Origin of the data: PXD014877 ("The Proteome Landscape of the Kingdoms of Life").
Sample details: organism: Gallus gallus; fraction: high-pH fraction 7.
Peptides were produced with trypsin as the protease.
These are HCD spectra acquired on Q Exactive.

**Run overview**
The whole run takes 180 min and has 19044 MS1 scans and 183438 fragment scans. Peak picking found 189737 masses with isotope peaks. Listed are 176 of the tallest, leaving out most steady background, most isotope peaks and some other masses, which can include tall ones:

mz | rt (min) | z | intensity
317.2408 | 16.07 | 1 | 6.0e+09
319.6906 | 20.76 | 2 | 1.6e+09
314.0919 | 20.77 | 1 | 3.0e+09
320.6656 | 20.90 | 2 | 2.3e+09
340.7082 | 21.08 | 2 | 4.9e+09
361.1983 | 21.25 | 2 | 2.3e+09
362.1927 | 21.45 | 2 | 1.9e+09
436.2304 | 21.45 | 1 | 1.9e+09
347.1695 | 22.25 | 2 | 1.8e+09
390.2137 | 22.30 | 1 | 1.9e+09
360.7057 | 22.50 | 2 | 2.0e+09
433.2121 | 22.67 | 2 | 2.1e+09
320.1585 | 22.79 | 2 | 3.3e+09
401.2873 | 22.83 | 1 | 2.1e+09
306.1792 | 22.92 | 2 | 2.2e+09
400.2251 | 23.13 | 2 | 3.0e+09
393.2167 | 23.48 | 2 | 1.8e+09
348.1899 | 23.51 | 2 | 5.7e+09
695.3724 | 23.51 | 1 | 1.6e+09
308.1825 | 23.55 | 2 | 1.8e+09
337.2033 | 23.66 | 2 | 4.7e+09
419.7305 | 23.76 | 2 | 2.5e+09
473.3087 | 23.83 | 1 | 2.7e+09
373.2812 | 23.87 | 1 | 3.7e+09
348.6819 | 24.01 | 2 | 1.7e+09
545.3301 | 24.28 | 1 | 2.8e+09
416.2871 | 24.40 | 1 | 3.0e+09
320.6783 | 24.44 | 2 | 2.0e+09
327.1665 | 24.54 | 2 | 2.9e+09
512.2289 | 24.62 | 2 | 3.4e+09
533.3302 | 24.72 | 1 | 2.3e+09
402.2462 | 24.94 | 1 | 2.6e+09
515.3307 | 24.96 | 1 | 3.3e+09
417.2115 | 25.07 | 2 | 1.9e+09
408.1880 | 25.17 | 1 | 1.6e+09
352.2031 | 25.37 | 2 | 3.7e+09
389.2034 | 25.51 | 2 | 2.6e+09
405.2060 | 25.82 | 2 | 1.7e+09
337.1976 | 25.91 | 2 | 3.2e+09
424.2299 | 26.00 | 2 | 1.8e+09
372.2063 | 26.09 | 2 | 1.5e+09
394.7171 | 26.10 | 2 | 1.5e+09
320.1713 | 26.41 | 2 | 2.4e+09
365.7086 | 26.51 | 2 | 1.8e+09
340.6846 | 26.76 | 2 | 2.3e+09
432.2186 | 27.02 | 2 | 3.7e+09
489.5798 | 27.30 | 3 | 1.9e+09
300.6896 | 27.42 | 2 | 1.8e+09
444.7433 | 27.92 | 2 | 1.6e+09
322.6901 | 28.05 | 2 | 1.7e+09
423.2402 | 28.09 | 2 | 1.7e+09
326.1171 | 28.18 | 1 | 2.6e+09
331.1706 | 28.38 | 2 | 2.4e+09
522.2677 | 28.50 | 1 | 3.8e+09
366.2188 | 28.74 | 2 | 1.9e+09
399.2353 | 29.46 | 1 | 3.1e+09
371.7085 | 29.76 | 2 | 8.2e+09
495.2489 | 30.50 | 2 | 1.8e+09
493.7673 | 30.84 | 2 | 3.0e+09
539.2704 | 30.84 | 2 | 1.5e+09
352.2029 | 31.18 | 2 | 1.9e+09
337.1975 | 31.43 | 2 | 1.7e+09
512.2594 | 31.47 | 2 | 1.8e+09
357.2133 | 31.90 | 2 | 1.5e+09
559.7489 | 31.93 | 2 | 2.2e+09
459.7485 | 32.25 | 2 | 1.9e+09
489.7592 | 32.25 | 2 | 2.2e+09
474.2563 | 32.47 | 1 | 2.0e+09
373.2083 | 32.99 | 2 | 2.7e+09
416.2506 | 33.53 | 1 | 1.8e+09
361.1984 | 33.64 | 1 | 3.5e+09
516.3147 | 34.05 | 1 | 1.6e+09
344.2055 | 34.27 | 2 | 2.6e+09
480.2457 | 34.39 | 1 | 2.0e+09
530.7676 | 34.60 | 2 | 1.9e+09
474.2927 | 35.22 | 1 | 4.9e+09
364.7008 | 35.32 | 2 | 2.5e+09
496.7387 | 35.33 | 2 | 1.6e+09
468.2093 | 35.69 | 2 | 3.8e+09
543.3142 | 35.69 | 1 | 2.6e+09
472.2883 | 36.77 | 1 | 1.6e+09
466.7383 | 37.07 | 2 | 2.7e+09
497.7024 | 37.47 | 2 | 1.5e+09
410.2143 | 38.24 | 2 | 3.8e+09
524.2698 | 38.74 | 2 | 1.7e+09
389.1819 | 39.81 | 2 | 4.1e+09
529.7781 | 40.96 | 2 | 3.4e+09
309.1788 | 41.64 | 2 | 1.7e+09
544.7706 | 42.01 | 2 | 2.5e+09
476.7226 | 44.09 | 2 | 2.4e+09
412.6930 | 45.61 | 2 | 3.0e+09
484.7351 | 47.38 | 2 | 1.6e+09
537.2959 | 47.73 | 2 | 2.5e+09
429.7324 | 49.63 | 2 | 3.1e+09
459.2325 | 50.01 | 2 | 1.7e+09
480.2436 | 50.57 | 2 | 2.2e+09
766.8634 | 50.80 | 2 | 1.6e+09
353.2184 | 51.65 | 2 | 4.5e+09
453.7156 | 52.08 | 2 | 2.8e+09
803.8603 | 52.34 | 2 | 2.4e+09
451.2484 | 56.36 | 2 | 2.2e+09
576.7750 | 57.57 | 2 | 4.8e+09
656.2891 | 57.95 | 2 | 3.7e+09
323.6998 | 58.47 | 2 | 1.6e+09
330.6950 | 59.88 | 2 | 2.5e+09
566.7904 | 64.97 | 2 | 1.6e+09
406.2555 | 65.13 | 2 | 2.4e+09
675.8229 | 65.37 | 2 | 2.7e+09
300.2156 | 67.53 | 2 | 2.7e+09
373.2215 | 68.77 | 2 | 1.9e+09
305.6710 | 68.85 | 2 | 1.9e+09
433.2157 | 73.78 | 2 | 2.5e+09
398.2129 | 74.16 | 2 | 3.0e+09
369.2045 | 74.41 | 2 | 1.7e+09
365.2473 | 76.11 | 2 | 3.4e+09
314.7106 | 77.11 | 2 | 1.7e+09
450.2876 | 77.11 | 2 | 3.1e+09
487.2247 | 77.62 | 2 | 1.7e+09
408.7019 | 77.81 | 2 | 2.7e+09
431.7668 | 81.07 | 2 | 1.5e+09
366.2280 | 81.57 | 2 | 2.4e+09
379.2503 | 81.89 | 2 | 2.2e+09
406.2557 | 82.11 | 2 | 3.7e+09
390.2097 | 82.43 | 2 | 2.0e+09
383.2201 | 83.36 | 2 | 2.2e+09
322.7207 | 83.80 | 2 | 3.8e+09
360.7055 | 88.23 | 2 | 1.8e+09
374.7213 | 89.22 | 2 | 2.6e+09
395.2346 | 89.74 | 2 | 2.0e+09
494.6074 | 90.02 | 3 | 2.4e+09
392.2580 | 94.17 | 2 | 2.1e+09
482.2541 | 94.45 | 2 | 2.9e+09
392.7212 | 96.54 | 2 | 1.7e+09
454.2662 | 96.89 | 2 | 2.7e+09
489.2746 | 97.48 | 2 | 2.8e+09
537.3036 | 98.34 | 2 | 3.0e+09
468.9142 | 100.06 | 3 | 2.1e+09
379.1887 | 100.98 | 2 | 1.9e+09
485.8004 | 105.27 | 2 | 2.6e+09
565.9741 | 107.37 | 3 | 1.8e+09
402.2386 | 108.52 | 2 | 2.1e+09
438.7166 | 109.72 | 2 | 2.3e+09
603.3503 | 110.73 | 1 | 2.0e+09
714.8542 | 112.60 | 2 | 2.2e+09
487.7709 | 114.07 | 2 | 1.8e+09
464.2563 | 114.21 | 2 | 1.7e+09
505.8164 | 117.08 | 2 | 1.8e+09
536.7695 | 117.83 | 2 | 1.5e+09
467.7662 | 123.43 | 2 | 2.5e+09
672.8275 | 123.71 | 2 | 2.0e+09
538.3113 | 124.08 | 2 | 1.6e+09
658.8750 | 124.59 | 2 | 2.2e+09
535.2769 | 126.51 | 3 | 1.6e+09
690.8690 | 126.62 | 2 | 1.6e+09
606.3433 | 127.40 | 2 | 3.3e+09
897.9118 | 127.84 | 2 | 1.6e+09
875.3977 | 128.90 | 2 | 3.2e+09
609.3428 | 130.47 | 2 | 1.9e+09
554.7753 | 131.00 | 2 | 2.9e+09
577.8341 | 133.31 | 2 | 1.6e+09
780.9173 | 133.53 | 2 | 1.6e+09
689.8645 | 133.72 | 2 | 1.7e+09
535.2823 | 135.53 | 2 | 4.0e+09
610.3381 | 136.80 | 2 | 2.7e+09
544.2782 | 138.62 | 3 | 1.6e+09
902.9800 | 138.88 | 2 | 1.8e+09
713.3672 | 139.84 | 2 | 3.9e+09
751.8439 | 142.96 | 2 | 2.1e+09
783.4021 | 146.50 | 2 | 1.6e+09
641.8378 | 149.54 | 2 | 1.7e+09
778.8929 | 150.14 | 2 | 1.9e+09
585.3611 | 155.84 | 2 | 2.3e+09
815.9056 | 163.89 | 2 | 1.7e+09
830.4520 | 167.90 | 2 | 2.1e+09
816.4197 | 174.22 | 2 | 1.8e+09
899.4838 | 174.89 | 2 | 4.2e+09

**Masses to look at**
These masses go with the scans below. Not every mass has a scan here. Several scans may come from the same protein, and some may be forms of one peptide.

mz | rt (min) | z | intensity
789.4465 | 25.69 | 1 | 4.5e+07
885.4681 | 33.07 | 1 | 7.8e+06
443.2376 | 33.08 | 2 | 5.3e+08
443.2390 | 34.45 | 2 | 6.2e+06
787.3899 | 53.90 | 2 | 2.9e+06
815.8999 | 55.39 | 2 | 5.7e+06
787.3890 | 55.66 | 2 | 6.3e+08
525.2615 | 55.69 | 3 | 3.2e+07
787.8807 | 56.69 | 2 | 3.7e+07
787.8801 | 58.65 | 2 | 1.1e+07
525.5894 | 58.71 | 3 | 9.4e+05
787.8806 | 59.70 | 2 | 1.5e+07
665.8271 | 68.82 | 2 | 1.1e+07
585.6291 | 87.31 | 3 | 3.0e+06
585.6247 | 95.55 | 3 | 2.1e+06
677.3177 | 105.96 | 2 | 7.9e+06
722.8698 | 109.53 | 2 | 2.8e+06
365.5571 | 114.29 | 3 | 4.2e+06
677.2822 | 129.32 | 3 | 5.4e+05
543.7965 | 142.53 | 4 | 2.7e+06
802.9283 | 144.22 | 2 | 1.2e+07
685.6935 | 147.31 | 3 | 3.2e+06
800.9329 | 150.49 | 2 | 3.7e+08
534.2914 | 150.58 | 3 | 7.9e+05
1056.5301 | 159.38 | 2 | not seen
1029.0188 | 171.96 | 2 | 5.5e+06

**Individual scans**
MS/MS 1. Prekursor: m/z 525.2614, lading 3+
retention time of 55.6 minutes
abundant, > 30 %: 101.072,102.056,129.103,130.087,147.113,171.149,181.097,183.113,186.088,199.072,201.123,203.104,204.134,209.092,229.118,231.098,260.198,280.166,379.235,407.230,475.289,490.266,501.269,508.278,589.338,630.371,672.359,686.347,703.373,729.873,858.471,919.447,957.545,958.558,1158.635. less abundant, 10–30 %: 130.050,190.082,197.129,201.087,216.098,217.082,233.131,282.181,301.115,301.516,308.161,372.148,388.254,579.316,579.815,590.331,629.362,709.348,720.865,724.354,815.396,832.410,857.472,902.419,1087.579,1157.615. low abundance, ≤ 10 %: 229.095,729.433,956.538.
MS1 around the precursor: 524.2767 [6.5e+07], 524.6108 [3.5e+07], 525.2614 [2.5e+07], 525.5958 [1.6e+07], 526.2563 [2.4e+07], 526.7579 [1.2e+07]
Peak annotations:
m/z 147.113: y1
m/z 260.198: y2
m/z 388.254: y3
m/z 475.289: y4
m/z 589.338: y5
m/z 703.373: y6
m/z 832.410: y7
m/z 919.447: y8
m/z 129.103: y1-H2O
m/z 130.087: y1-NH3
m/z 686.347: y6-NH3
m/z 815.396: y7-NH3
m/z 902.419: y8-NH3
m/z 209.092: b2-H2O
m/z 308.161: b3-H2O
m/z 407.230: b4-H2O
m/z 508.278: b5-H2O
m/z 724.354: b7-H2O
m/z 102.056: a1
m/z 101.072: Imm-Q
Proposed sequence: EPVVTESENNSQIK (confidence 0.99)
From: Anamorsin (CIAPIN1, Q5ZJA2)
Probably co-isolated: IDGQAEVEVKPAEGK/3 at m/z 523.94, with y2 204.134, b2 229.118, y5 501.269, y6 629.362, y8 857.472, y9 956.538

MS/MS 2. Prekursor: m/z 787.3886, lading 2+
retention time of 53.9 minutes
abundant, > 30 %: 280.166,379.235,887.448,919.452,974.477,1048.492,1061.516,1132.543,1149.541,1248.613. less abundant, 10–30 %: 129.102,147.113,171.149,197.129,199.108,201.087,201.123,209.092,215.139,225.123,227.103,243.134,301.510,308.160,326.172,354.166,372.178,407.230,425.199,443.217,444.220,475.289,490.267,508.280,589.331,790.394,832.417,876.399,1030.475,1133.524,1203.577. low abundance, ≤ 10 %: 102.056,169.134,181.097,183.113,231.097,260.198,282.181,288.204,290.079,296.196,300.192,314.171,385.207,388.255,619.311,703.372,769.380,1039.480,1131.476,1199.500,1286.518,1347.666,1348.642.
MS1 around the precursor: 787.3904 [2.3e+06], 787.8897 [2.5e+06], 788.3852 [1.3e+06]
Same neutral mass as scan 1, in a different charge state, but 2 min earlier. The peaks in common include that scan's y1, y2, y3, y4, y5, y6, y7 and y8.
Peak annotations:
m/z 147.113: y1
m/z 260.198: y2
m/z 388.255: y3
m/z 475.289: y4
m/z 589.331: y5
m/z 703.372: y6
m/z 832.417: y7
m/z 919.452: y8
m/z 1048.492: y9
m/z 1149.541: y10
m/z 1248.613: y11
m/z 1347.666: y12
m/z 227.103: b2
m/z 326.172: b3
m/z 129.102: y1-H2O
m/z 1030.475: y9-H2O
m/z 209.092: b2-H2O
m/z 308.160: b3-H2O
m/z 407.230: b4-H2O
m/z 508.280: b5-H2O
m/z 102.056: a1
m/z 199.108: a2
m/z 169.134: internal-PV-CO
m/z 183.113: internal-VT-H2O
m/z 197.129: internal-PV
m/z 201.123: internal-VT
m/z 231.097: internal-TE
m/z 282.181: internal-VVT-H2O
m/z 296.196: internal-PVV
m/z 300.192: internal-VVT
Proposed sequence: EPVVTESENNSQIK (confidence 0.99)
From: Anamorsin (CIAPIN1, Q5ZJA2)

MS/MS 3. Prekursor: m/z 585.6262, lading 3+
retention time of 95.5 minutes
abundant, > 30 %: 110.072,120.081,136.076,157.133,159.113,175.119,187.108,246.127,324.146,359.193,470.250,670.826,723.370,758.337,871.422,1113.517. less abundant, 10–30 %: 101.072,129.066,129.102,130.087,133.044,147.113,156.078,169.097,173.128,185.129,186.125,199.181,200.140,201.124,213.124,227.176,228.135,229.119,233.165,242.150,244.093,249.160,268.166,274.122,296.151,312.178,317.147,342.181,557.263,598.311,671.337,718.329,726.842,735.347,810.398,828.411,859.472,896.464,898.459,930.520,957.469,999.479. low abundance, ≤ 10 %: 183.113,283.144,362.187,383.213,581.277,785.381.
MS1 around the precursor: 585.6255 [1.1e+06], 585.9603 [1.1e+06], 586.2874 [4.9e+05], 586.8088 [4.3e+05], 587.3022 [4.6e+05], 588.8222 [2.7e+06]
Peak annotations:
m/z 175.119: y1
m/z 312.178: y2
m/z 383.213: y3
m/z 470.250: y4
m/z 598.311: y5
m/z 758.337: y6
m/z 871.422: y7
m/z 999.479: y8
m/z 1113.517: y9
m/z 557.263: y9^2
m/z 670.826: y11^2
m/z 735.347: y12^2
m/z 828.411: y14^2
m/z 187.108: b2
m/z 581.277: y5-NH3
m/z 726.842: y12-NH3^2
m/z 169.097: b2-H2O
m/z 268.166: b3-H2O
m/z 159.113: a2
m/z 101.072: Imm-Q
m/z 110.072: Imm-H
m/z 133.044: Imm-C(cam)
Proposed sequence: VSVENINQLC[Carbamidomethyl]QSAHR (confidence 0.99)
From: Anamorsin (CIAPIN1, Q5ZJA2)

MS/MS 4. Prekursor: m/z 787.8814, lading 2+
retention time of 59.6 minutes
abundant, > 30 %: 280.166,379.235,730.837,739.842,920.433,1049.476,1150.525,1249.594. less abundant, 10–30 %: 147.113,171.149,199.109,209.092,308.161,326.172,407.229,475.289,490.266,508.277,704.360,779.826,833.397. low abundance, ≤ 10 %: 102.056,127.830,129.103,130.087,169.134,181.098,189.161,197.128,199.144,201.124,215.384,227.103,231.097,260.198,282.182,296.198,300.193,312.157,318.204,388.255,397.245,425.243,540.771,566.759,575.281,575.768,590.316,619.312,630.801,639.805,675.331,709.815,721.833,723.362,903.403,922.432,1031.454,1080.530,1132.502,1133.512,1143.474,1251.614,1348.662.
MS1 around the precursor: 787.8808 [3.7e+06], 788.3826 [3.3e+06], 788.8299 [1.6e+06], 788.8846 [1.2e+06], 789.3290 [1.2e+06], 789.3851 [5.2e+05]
Compared with scan 2, the neutral mass is about 0.99 Da heavier. Recurring here: that scan's b2, b3, y1, y2, y3 and y4. Moved by the same mass: scan 2's y5 to 590.316, y6 to 704.360, y7 to 833.397, y8 to 920.433, y9 to 1049.476.
Peak annotations:
m/z 147.113: y1
m/z 260.198: y2
m/z 388.255: y3
m/z 475.289: y4
m/z 590.316: y5
m/z 704.360: y6
m/z 833.397: y7
m/z 920.433: y8
m/z 1049.476: y9
m/z 1150.525: y10
m/z 575.768: y10^2
m/z 1249.594: y11
m/z 1348.662: y12
m/z 723.362: y13^2
m/z 227.103: b2
m/z 326.172: b3
m/z 425.243: b4
m/z 129.103: y1-H2O
m/z 130.087: y1-NH3
m/z 903.403: y8-NH3
m/z 566.759: y10-H2O^2
m/z 209.092: b2-H2O
m/z 308.161: b3-H2O
m/z 407.229: b4-H2O
m/z 508.277: b5-H2O
m/z 102.056: a1
m/z 199.109: a2
m/z 397.245: a4
m/z 169.134: internal-PV-CO
m/z 171.149: internal-VV-CO
m/z 197.128: internal-PV
m/z 199.144: internal-VV
m/z 201.124: internal-VT
m/z 231.097: internal-TE
m/z 282.182: internal-VVT-H2O
m/z 296.198: internal-PVV
m/z 300.193: internal-VVT
Proposed sequence: EPVVTESENN[Deamidated]SQIK (confidence 0.95)
From: Anamorsin (CIAPIN1, Q5ZJA2)

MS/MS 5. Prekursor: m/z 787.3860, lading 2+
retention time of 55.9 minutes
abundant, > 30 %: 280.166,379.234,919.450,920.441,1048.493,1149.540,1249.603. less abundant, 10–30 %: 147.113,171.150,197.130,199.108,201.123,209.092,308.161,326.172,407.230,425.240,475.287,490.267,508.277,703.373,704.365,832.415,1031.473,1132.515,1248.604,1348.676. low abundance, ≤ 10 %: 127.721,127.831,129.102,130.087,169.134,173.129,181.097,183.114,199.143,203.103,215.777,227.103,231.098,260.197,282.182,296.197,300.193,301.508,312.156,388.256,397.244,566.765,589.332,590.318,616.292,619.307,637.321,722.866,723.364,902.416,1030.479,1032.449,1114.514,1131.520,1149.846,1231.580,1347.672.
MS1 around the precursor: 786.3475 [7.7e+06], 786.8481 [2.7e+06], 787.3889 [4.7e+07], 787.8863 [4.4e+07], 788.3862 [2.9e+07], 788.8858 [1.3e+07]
Same neutral mass as scan 1, at another charge and at about the same time. Shared peaks include scan 1's y1, y2, y3, y4, y5, y6, y7 and y8.
Peak annotations:
m/z 147.113: y1
m/z 260.197: y2
m/z 388.256: y3
m/z 475.287: y4
m/z 589.332: y5
m/z 703.373: y6
m/z 832.415: y7
m/z 919.450: y8
m/z 1048.493: y9
m/z 1149.540: y10
m/z 1248.604: y11
m/z 1347.672: y12
m/z 722.866: y13^2
m/z 227.103: b2
m/z 326.172: b3
m/z 425.240: b4
m/z 129.102: y1-H2O
m/z 130.087: y1-NH3
m/z 902.416: y8-NH3
m/z 1030.479: y9-H2O
m/z 1031.473: y9-NH3
m/z 1131.520: y10-H2O
m/z 1132.515: y10-NH3
m/z 566.765: y10-NH3^2
m/z 1231.580: y11-NH3
m/z 616.292: y11-NH3^2
m/z 209.092: b2-H2O
m/z 308.161: b3-H2O
m/z 407.230: b4-H2O
m/z 508.277: b5-H2O
m/z 637.321: b6-H2O
m/z 199.108: a2
m/z 397.244: a4
m/z 169.134: internal-PV-CO
m/z 171.150: internal-VV-CO
m/z 173.129: internal-VT-CO
m/z 183.114: internal-VT-H2O
m/z 197.130: internal-PV
m/z 199.143: internal-VV
m/z 201.123: internal-VT
m/z 203.103: internal-TE-CO
m/z 231.098: internal-TE
m/z 282.182: internal-VVT-H2O
m/z 296.197: internal-PVV
m/z 300.193: internal-VVT
m/z 723.364: y13^2 iso1
m/z 1249.603: y11 iso1
m/z 1348.676: y12 iso1
Proposed sequence: EPVVTESENNSQIK (confidence 0.99)
From: Anamorsin (CIAPIN1, Q5ZJA2)

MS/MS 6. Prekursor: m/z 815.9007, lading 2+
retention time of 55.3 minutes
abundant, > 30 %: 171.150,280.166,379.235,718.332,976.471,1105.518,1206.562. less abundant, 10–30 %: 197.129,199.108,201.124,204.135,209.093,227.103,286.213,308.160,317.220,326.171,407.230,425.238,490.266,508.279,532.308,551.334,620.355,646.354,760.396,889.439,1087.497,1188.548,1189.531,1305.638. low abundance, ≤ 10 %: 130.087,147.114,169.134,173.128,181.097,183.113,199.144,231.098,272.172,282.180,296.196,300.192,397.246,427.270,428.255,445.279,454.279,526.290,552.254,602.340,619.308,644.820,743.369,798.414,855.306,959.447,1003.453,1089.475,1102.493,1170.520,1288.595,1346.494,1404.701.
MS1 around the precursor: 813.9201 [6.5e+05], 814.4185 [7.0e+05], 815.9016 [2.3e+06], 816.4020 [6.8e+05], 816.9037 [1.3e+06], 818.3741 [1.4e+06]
Peak annotations: no assignments
Proposed sequence: unidentified

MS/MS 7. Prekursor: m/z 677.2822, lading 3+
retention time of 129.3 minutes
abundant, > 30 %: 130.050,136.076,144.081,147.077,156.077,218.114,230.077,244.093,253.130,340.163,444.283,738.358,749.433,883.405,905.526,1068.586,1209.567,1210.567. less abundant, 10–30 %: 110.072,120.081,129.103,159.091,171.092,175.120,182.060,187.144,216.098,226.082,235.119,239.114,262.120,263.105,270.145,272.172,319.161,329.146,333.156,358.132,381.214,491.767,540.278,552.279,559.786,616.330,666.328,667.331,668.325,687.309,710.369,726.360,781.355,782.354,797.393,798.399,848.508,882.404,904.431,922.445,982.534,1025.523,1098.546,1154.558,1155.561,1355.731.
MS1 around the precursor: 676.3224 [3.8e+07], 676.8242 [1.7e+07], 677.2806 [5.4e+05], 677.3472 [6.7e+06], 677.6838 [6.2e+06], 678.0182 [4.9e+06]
Peak annotations: no assignments
Proposed sequence: unidentified

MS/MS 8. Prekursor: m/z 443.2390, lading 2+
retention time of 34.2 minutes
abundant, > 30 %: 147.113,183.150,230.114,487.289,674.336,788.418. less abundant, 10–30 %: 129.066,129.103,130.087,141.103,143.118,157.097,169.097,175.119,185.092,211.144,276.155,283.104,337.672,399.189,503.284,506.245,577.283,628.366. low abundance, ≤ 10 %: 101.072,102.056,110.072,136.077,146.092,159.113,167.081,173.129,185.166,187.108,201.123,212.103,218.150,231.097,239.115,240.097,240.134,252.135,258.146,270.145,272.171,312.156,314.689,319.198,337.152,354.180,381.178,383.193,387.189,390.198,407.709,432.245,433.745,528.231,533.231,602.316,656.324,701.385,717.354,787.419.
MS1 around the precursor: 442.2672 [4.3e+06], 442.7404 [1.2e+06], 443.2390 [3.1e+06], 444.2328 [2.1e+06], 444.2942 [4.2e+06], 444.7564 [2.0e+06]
Peak annotations:
m/z 147.113: y1
m/z 218.150: y2
m/z 319.198: y3
m/z 487.289: y5
m/z 602.316: y6
m/z 701.385: y7
m/z 788.418: y8
m/z 185.092: b2
m/z 399.189: b4
m/z 129.103: y1-H2O
m/z 130.087: y1-NH3
m/z 201.123: y2-NH3
m/z 187.108: y4-NH3^2
m/z 167.081: b2-H2O
m/z 381.178: b4-H2O
m/z 157.097: a2
m/z 252.135: internal-PAT-H2O
m/z 270.145: internal-PAT
m/z 312.156: internal-VDP
m/z 383.193: internal-VDPA
Proposed sequence: PSVDPATAK (confidence 0.99)
From: Anamorsin (CIAPIN1, Q5ZJA2)

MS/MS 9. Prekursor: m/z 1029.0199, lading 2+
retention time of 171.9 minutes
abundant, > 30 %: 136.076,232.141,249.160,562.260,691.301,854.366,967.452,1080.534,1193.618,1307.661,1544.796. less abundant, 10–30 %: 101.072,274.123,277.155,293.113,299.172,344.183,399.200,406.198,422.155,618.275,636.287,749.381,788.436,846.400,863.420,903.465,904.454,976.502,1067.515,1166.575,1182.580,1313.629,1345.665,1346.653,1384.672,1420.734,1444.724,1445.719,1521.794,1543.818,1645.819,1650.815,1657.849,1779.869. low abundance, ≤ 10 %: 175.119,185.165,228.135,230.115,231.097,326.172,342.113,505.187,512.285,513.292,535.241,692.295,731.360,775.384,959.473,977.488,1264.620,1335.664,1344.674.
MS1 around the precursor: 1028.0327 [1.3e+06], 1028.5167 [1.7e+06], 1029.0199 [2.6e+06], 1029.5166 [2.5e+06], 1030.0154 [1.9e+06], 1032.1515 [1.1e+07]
Peak annotations:
m/z 175.119: y1
m/z 232.141: y2
m/z 562.260: y5
m/z 691.301: y6
m/z 854.366: y7
m/z 967.452: y8
m/z 1080.534: y9
m/z 1193.618: y10
m/z 1307.661: y11
m/z 1420.734: y12
m/z 1521.794: y13
m/z 1779.869: y15
m/z 277.155: b2
m/z 406.198: b3
m/z 535.241: b4
m/z 636.287: b5
m/z 863.420: b7
m/z 976.502: b8
m/z 618.275: b5-H2O
m/z 731.360: b6-H2O
m/z 959.473: b8-NH3
m/z 249.160: a2
m/z 228.135: internal-LN
m/z 231.097: internal-ET
m/z 293.113: internal-YE
m/z 326.172: internal-ETL-H2O
m/z 344.183: internal-ETL
m/z 422.155: internal-YEE
m/z 101.072: Imm-Q
m/z 136.076: Imm-Y
Proposed sequence: IYEETLNILLYESQDGR selected as M+1 (confidence 0.99)
From: Potassium channel tetramerization domain containing 10 (KCTD10, A0A8V0ZKG8)

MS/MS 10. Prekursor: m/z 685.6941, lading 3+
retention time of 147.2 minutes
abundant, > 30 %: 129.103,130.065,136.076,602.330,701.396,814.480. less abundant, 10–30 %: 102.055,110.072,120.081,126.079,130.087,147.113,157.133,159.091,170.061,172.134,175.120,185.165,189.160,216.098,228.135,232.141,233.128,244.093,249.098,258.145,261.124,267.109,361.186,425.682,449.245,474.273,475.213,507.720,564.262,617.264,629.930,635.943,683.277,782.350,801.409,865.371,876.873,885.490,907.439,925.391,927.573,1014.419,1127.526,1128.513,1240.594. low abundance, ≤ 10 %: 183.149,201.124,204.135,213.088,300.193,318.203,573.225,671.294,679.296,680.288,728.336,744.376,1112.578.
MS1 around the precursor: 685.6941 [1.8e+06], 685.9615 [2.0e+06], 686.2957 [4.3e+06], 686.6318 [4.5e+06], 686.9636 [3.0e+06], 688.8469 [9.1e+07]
Peak annotations:
m/z 175.120: y1
m/z 232.141: y2
m/z 361.186: y3
m/z 474.273: y4
m/z 602.330: y5
m/z 701.396: y6
m/z 814.480: y7
m/z 927.573: y8
m/z 267.109: b2
m/z 728.336: b6
m/z 1014.419: b9
m/z 507.720: b9^2
m/z 1127.526: b10
m/z 564.262: b10^2
m/z 1240.594: b11
m/z 885.490: y16-H2O^2
m/z 249.098: b2-H2O
m/z 102.055: a1
m/z 228.135: internal-VQ
m/z 110.072: Imm-H
m/z 136.076: Imm-Y
Proposed sequence: EHLGYQGNDLLIVQIEGR selected as M+1 (confidence 0.99)
From: Anamorsin (CIAPIN1, Q5ZJA2)

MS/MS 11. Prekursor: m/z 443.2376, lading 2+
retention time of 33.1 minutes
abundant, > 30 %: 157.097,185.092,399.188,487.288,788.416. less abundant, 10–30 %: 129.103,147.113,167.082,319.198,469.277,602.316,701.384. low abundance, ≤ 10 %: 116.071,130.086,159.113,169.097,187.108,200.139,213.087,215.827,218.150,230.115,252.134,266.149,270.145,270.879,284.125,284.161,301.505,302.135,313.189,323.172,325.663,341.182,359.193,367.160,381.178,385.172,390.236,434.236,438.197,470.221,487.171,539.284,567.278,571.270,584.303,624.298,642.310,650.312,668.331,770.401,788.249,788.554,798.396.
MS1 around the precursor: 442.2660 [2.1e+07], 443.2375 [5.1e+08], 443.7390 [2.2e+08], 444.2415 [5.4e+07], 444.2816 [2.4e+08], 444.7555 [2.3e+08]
The same precursor as scan 8. Shared peaks include scan 8's b4, y1, y2, y3, y5, y6, y7 and y8.
Peak annotations:
m/z 147.113: y1
m/z 218.150: y2
m/z 319.198: y3
m/z 390.236: y4
m/z 487.288: y5
m/z 602.316: y6
m/z 701.384: y7
m/z 788.416: y8
m/z 185.092: b2
m/z 284.161: b3
m/z 399.188: b4
m/z 567.278: b6
m/z 668.331: b7
m/z 129.103: y1-H2O
m/z 130.086: y1-NH3
m/z 200.139: y2-H2O
m/z 187.108: y4-NH3^2
m/z 469.277: y5-H2O
m/z 584.303: y6-H2O
m/z 770.401: y8-H2O
m/z 167.082: b2-H2O
m/z 266.149: b3-H2O
m/z 381.178: b4-H2O
m/z 650.312: b7-H2O
m/z 157.097: a2
m/z 539.284: a6
m/z 434.236: p-H2O^2
m/z 169.097: internal-PA
m/z 213.087: internal-DP
m/z 252.134: internal-PAT-H2O
m/z 270.145: internal-PAT
m/z 284.125: internal-DPA
m/z 302.135: internal-SVD
m/z 341.182: internal-PATA
m/z 385.172: internal-DPAT
Proposed sequence: PSVDPATAK (confidence 0.99)
From: Anamorsin (CIAPIN1, Q5ZJA2)

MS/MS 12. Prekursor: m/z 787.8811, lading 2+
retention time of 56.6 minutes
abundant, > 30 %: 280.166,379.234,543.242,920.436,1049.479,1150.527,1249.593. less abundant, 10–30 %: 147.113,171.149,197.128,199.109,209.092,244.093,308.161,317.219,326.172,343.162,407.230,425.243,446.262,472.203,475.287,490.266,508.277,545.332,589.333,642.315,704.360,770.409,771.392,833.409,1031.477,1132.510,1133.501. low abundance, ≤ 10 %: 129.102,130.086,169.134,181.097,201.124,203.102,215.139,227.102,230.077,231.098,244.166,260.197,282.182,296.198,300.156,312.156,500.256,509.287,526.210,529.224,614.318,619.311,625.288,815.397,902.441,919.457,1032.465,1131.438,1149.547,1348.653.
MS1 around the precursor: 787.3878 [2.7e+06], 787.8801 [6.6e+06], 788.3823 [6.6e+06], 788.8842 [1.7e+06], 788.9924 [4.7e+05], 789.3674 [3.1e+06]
The same precursor as scan 4, but 3 min earlier. A modification may sit on another residue here, which would move the fragments between the two sites. The peaks in common include that scan's y4, y6, y7, y8, y9, y10, y11 and y12.
Peak annotations:
m/z 147.113: y1
m/z 260.197: y2
m/z 475.287: y4
m/z 589.333: y5
m/z 704.360: y6
m/z 833.409: y7
m/z 920.436: y8
m/z 1049.479: y9
m/z 1150.527: y10
m/z 1249.593: y11
m/z 1348.653: y12
m/z 227.102: b2
m/z 326.172: b3
m/z 425.243: b4
m/z 129.102: y1-H2O
m/z 130.086: y1-NH3
m/z 815.397: y7-H2O
m/z 1031.477: y9-H2O
m/z 1132.510: y10-H2O
m/z 1133.501: y10-NH3
m/z 209.092: b2-H2O
m/z 308.161: b3-H2O
m/z 407.230: b4-H2O
m/z 508.277: b5-H2O
m/z 199.109: a2
m/z 169.134: internal-PV-CO
m/z 197.128: internal-PV
m/z 201.124: internal-VT
m/z 203.102: internal-TE-CO
m/z 230.077: internal-N[Deamidated]N
m/z 231.098: internal-TE
m/z 296.198: internal-PVV
Proposed sequence: EPVVTESEN[Deamidated]NSQIK (confidence 0.95); EPVVTESENN[Deamidated]SQIK (confidence 0.05)
Positional isomers that this scan does not fully resolve.
From: Anamorsin (CIAPIN1, Q5ZJA2)

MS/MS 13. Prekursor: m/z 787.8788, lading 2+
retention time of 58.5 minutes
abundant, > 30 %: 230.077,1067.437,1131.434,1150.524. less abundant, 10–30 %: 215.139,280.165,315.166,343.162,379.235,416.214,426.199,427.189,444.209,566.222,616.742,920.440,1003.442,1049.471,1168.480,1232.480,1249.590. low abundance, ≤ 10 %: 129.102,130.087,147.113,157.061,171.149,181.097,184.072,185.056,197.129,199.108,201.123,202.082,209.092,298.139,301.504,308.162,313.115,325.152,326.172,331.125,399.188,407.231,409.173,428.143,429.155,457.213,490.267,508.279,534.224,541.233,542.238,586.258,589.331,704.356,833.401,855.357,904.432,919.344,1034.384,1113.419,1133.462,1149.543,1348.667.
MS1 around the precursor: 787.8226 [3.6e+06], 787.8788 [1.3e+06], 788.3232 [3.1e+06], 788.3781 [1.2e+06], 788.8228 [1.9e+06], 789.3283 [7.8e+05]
The same precursor as scan 12, but 2 min later. The peaks in common include scan 12's y5, y6, y7, y8, y9, y10, y11 and y12.
Peak annotations:
m/z 147.113: y1
m/z 589.331: y5
m/z 704.356: y6
m/z 833.401: y7
m/z 920.440: y8
m/z 1049.471: y9
m/z 1150.524: y10
m/z 1249.590: y11
m/z 1348.667: y12
m/z 326.172: b3
m/z 129.102: y1-H2O
m/z 130.087: y1-NH3
m/z 209.092: b2-H2O
m/z 308.162: b3-H2O
m/z 407.231: b4-H2O
m/z 508.279: b5-H2O
m/z 199.108: a2
Proposed sequence: EPVVTESEN[Deamidated]NSQIK (confidence 0.95)
From: Anamorsin (CIAPIN1, Q5ZJA2)

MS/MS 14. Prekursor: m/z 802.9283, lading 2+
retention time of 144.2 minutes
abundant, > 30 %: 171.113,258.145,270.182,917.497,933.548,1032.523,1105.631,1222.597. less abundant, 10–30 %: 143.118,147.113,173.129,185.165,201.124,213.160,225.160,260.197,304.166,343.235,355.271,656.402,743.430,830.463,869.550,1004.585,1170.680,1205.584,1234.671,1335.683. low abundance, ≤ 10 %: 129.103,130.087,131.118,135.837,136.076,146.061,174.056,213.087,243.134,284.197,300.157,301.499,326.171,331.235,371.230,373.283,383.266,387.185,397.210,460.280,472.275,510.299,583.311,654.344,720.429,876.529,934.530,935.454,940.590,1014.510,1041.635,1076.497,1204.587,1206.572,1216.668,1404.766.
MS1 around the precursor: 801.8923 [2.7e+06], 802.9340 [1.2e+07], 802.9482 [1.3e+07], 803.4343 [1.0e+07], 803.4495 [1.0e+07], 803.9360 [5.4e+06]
Peak annotations:
m/z 147.113: y1
m/z 260.197: y2
m/z 331.235: y3
m/z 460.280: y4
m/z 656.402: y6
m/z 743.430: y7
m/z 830.463: y8
m/z 917.497: y9
m/z 1032.523: y10
m/z 1222.597: y11
m/z 1335.683: y12
m/z 171.113: b2
m/z 270.182: b3
m/z 383.266: b4
m/z 129.103: y1-H2O
m/z 130.087: y1-NH3
m/z 1014.510: y10-H2O
m/z 1204.587: y11-H2O
m/z 143.118: a2
m/z 355.271: a4
m/z 185.165: internal-VI-CO
m/z 213.160: internal-VI
m/z 284.197: internal-AVI
m/z 300.157: internal-VEA
m/z 304.166: internal-IW[Trp->Kynurenin]
m/z 326.171: internal-PVE
m/z 397.210: internal-PVEA
Proposed sequence: VAVIW[Trp->Kynurenin]DSSSPVEALK (confidence 0.90)
From: Anamorsin (CIAPIN1, Q5ZJA2)

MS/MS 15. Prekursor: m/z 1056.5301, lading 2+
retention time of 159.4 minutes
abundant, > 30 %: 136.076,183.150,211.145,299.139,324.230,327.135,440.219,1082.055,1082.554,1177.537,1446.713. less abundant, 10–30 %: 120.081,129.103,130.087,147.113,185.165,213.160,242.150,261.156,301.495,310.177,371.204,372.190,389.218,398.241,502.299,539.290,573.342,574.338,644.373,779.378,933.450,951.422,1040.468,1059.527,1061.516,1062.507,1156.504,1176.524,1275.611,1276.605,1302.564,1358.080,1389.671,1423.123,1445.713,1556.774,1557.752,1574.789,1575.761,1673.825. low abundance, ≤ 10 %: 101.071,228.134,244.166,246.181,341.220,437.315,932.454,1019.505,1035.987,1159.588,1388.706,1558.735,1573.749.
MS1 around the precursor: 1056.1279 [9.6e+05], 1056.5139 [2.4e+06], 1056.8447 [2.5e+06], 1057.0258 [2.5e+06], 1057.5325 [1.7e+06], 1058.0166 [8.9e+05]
Peak annotations:
m/z 147.113: y1
m/z 261.156: y2
m/z 389.218: y3
m/z 502.299: y4
m/z 573.342: y5
m/z 644.373: y6
m/z 932.454: y8
m/z 1061.516: y9
m/z 1176.524: y10
m/z 1275.611: y11
m/z 1388.706: y12
m/z 1445.713: y13
m/z 1573.749: y14
m/z 327.135: b2
m/z 440.219: b3
m/z 539.290: b4
m/z 129.103: y1-H2O
m/z 130.087: y1-NH3
m/z 371.204: y3-H2O
m/z 372.190: y3-NH3
m/z 299.139: a2
m/z 341.220: internal-LVQ
m/z 398.241: internal-LVQG
m/z 101.071: Imm-Q
m/z 136.076: Imm-Y
m/z 1177.537: y10 iso1
m/z 1276.605: y11 iso1
Proposed sequence: YYLVQGLVDEC[Carbamidomethyl]QAALQNK (confidence 0.99)
From: Potassium channel tetramerization domain containing 10 (KCTD10, A0A8V0ZKG8)

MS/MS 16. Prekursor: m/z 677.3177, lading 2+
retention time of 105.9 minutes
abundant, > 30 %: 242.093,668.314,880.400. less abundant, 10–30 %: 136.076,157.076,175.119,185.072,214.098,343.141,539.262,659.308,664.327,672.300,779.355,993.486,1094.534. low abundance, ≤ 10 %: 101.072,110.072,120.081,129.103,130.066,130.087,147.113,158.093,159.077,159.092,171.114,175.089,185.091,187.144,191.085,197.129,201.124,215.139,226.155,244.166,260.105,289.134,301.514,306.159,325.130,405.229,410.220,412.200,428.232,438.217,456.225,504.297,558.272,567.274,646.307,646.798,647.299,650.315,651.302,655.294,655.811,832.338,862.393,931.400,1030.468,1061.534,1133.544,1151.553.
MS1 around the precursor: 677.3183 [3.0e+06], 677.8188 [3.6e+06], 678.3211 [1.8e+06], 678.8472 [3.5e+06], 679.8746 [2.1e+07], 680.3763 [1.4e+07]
Peak annotations: no assignments
Proposed sequence: no confident match

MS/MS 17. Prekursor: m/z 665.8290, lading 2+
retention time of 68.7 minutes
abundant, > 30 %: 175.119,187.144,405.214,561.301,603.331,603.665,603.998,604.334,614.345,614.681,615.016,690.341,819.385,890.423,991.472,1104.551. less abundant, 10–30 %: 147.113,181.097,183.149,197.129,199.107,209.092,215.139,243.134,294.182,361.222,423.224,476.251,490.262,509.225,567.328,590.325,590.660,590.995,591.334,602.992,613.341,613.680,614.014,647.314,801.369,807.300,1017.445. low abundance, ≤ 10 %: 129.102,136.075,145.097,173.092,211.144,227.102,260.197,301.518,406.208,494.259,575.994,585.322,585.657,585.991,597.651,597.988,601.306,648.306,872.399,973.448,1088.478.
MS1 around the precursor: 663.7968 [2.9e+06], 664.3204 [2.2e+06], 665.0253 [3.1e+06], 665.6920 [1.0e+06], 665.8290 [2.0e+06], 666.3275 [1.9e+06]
Peak annotations:
m/z 175.119: y1
m/z 361.222: y3
m/z 490.262: y4
m/z 561.301: y5
m/z 690.341: y6
m/z 819.385: y7
m/z 890.423: y8
m/z 991.472: y9
m/z 1104.551: y10
m/z 601.306: y11^2
m/z 227.102: b2
m/z 801.369: y7-H2O
m/z 209.092: b2-H2O
m/z 423.224: b4-H2O
m/z 494.259: b5-H2O
m/z 199.107: a2
m/z 145.097: internal-TA-CO
m/z 173.092: internal-TA
m/z 183.149: internal-PL-CO
m/z 187.144: internal-LT-CO
m/z 197.129: internal-LT-H2O
m/z 211.144: internal-PL
m/z 215.139: internal-LT
Proposed sequence: EPLTAEEAQ[Deamidated]SVR (confidence 0.99)
From: Anamorsin (CIAPIN1, Q5ZJA2)

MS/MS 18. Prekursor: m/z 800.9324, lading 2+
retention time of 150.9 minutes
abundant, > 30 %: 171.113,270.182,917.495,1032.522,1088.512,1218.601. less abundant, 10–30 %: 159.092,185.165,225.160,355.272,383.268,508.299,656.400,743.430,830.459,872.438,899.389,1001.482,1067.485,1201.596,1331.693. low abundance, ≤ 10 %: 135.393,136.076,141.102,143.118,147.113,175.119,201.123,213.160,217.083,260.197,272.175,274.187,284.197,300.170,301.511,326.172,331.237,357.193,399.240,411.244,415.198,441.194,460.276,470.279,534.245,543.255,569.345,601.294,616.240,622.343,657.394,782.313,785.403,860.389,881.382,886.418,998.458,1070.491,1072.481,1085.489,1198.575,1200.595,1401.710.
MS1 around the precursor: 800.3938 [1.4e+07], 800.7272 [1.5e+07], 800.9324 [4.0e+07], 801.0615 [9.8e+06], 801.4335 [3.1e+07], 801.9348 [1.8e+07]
Against scan 14, the neutral mass is about 3.99 Da lighter. The peaks in common include scan 14's y2, y3, y4, y6, y7, y8, y9 and y10. Shifted by that mass: scan 14's y11 to 1218.601, y12 to 1331.693.
Peak annotations:
m/z 147.113: y1
m/z 260.197: y2
m/z 331.237: y3
m/z 460.276: y4
m/z 656.400: y6
m/z 743.430: y7
m/z 830.459: y8
m/z 917.495: y9
m/z 1032.522: y10
m/z 1218.601: y11
m/z 1331.693: y12
m/z 171.113: b2
m/z 270.182: b3
m/z 383.268: b4
m/z 569.345: b5
m/z 1200.595: y11-H2O
m/z 601.294: y11-NH3^2
m/z 143.118: a2
m/z 355.272: a4
m/z 185.165: internal-VI-CO
m/z 213.160: internal-VI
m/z 272.175: internal-IW-CO
m/z 284.197: internal-AVI
m/z 300.170: internal-IW
m/z 326.172: internal-PVE
m/z 399.240: internal-VIW
m/z 415.198: internal-IWD
m/z 470.279: internal-AVIW
m/z 159.092: Imm-W
Proposed sequence: VAVIWDSSSPVEALK (confidence 0.99)
From: Anamorsin (CIAPIN1, Q5ZJA2)
Probably co-isolated: TPEQC[Carbamidomethyl]PSVVSLLSESYNPHVR/3 at m/z 800.39, with y1 175.119, y2 274.187, y3 411.244, y4 508.299, b5 616.240, y5 622.343, y6 785.403, y7 872.438, b8 899.389, b9 998.458, y8 1001.482, b10 1085.489, y9 1088.512, b11 1198.575, y10 1201.596, y12 1401.710

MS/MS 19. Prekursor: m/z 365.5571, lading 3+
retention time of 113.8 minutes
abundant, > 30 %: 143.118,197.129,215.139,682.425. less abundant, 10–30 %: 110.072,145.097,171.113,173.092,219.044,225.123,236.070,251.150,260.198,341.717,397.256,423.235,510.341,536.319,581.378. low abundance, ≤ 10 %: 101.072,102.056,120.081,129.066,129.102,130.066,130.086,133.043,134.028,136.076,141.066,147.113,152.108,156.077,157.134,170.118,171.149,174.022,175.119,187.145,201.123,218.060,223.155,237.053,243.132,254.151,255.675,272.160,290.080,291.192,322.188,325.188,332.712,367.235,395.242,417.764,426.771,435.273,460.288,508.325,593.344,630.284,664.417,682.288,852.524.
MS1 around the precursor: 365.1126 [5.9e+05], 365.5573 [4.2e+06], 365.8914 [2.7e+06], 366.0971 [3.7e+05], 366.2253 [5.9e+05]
Peak annotations:
m/z 147.113: y1
m/z 260.198: y2
m/z 397.256: y3
m/z 510.341: y4
m/z 255.675: y4^2
m/z 581.378: y5
m/z 291.192: y5^2
m/z 682.425: y6
m/z 341.717: y6^2
m/z 852.524: y8
m/z 426.771: y8^2
m/z 243.132: b2
m/z 129.102: y1-H2O
m/z 130.086: y1-NH3
m/z 664.417: y6-H2O
m/z 332.712: y6-H2O^2
m/z 417.764: y8-H2O^2
m/z 225.123: b2-H2O
m/z 102.056: a1
m/z 215.139: a2
m/z 272.160: a3
m/z 322.188: internal-ALH
m/z 423.235: internal-TALH
m/z 435.273: internal-ALHI
m/z 110.072: Imm-H
Proposed sequence: ELGITALHIK (confidence 0.99)
From: Ubiquitin-60S ribosomal protein L40 (UBICEP52-7_0, A0A438JSE9, Vitis vinifera)

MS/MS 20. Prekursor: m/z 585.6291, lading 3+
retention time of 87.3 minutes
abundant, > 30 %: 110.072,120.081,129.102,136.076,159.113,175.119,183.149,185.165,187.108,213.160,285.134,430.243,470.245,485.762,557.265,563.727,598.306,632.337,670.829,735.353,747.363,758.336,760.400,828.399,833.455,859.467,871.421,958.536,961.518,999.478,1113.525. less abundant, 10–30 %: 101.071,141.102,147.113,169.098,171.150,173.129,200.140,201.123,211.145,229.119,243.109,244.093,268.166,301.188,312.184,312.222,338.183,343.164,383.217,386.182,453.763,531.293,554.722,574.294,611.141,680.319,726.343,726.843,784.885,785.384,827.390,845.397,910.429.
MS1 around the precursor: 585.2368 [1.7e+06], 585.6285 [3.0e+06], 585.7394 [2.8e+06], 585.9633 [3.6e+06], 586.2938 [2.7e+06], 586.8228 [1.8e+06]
The same precursor as scan 3, but 8 min earlier. Recurring here: scan 3's y6, y7, y8, y9, y9^2, y11^2, y12^2 and y14^2.
Peak annotations:
m/z 175.119: y1
m/z 383.217: y3
m/z 470.245: y4
m/z 598.306: y5
m/z 758.336: y6
m/z 871.421: y7
m/z 999.478: y8
m/z 1113.525: y9
m/z 557.265: y9^2
m/z 670.829: y11^2
m/z 735.353: y12^2
m/z 784.885: y13^2
m/z 828.399: y14^2
m/z 187.108: b2
m/z 726.343: y12-H2O^2
m/z 726.843: y12-NH3^2
m/z 169.098: b2-H2O
m/z 268.166: b3-H2O
m/z 159.113: a2
m/z 343.164: internal-VEN
m/z 101.071: Imm-Q
m/z 110.072: Imm-H
m/z 785.384: y13^2 iso1
Proposed sequence: VSVENINQLC[Carbamidomethyl]QSAHR (confidence 0.90)
From: Anamorsin (CIAPIN1, Q5ZJA2)
Probably co-isolated: FHTPQSFYDTTPTGR/3 at m/z 585.61, with b2 285.134, b3 386.182, y4 430.243, y5 531.293, y6 632.337, y7 747.363, b7 845.397, y8 910.429

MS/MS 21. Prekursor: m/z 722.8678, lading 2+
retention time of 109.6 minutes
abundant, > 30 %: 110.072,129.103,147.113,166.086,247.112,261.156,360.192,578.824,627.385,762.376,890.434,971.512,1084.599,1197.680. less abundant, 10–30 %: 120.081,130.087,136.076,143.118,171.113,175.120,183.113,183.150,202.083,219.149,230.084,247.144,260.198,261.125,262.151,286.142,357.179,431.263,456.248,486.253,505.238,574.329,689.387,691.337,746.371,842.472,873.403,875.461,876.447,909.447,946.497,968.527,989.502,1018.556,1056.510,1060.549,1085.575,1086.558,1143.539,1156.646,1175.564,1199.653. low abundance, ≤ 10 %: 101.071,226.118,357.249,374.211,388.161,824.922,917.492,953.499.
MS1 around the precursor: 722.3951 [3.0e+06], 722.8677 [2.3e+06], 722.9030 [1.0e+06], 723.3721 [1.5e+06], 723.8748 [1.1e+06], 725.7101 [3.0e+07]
Peak annotations:
m/z 175.120: y1
m/z 262.151: y2
m/z 505.238: y5
m/z 691.337: y7
m/z 762.376: y8
m/z 890.434: y9
m/z 989.502: y10
m/z 1060.549: y11
m/z 1175.564: y12
m/z 171.113: b2
m/z 456.248: b5
m/z 873.403: y9-NH3
m/z 486.253: y10-H2O^2
m/z 143.118: a2
m/z 286.142: internal-VDA
m/z 101.071: Imm-Q
Proposed sequence: GLVDAVQASVGADSR (confidence 0.90)
From: Anamorsin (CIAPIN1, Q5ZJA2)

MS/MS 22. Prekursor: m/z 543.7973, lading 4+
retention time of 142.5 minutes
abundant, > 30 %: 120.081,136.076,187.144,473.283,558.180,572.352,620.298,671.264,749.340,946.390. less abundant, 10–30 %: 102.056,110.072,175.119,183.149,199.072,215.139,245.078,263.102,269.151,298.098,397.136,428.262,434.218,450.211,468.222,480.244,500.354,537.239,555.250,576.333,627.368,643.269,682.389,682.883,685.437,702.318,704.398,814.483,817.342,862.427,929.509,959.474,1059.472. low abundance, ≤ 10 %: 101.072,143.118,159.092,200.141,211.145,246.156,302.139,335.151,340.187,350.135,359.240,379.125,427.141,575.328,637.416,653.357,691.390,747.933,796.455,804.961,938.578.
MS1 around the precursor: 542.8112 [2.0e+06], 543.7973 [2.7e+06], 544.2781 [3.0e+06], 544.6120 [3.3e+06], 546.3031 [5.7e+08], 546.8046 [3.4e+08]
Peak annotations:
m/z 175.119: y1
m/z 500.354: y4
m/z 637.416: y5
m/z 938.578: y8
m/z 627.368: y10^2
m/z 691.390: y11^2
m/z 747.933: y12^2
m/z 804.961: y13^2
m/z 653.357: y16^3
m/z 215.139: b2
m/z 682.389: y11-H2O^2
m/z 682.883: y11-NH3^2
m/z 796.455: y13-NH3^2
m/z 187.144: a2
m/z 350.135: internal-ADY
m/z 101.072: Imm-Q
m/z 102.056: Imm-E
m/z 110.072: Imm-H
m/z 136.076: Imm-Y
Proposed sequence: TLADYNIQK[Carboxymethyl]ESTLHLVLR (confidence 0.50); TLADYNIQK[Carboxymethyl]ESTLHLVIR (confidence 0.15); TLADYNIQK[Carboxymethyl]ESTIHLVLR (confidence 0.05)
These differ only by I and L, which have the same mass.
From: Ubiquitin-60S ribosomal protein L40 (UBICEP52-7_0, A0A438JSE9, Vitis vinifera) (or a close relative), if the peptide is right

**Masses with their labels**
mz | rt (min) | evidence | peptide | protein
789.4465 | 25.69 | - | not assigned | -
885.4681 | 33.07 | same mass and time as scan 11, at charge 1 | PSVDPATAK | CIAPIN1
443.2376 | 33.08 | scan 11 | PSVDPATAK | CIAPIN1
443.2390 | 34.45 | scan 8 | PSVDPATAK | CIAPIN1
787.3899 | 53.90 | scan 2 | EPVVTESENNSQIK | CIAPIN1
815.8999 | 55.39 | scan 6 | not assigned | -
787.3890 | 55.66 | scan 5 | EPVVTESENNSQIK | CIAPIN1
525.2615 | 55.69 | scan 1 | EPVVTESENNSQIK | CIAPIN1
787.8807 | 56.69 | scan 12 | EPVVTESEN[Deamidated]NSQIK (site uncertain) | CIAPIN1
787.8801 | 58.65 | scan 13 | EPVVTESEN[Deamidated]NSQIK | CIAPIN1
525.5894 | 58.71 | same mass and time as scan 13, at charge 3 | EPVVTESEN[Deamidated]NSQIK | CIAPIN1
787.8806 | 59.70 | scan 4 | EPVVTESENN[Deamidated]SQIK | CIAPIN1
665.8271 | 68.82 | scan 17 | EPLTAEEAQ[Deamidated]SVR | CIAPIN1
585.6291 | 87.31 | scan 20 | VSVENINQLC[Carbamidomethyl]QSAHR | CIAPIN1
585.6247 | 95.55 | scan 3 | VSVENINQLC[Carbamidomethyl]QSAHR | CIAPIN1
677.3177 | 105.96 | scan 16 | not assigned | -
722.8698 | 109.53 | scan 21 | GLVDAVQASVGADSR | CIAPIN1
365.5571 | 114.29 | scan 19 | ELGITALHIK | Ubiquitin-60S ribosomal protein L40 (A0A438JSE9)
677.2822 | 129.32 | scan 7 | not assigned | -
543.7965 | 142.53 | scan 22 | TLADYNIQK[Carboxymethyl]ESTLHLVLR (uncertain) | Ubiquitin-60S ribosomal protein L40 (A0A438JSE9) (or a close relative), if the peptide is right
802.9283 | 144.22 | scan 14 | VAVIW[Trp->Kynurenin]DSSSPVEALK | CIAPIN1
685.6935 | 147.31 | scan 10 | EHLGYQGNDLLIVQIEGR selected as M+1 | CIAPIN1
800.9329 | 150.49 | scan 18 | VAVIWDSSSPVEALK | CIAPIN1
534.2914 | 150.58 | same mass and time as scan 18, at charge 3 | VAVIWDSSSPVEALK | CIAPIN1
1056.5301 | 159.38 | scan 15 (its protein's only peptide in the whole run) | YYLVQGLVDEC[Carbamidomethyl]QAALQNK | KCTD10 (rests on one peptide)
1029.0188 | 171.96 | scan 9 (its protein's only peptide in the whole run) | IYEETLNILLYESQDGR selected as M+1 | KCTD10 (rests on one peptide)

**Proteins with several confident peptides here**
- Scans 1, 2, 3, 4, 5, 8, 10, 11, 12, 13, 14, 17, 18, 20 and 21: 7 peptides of Anamorsin (CIAPIN1, Q5ZJA2). These scans cover residues 12-56, 97-110, 133-162 and 188-196 of its 306 residues.
- Scans 9 and 15: 2 peptides of Potassium channel tetramerization domain containing 10 (KCTD10, A0A8V0ZKG8). These scans cover residues 119-136 and 254-270 of its 318 residues.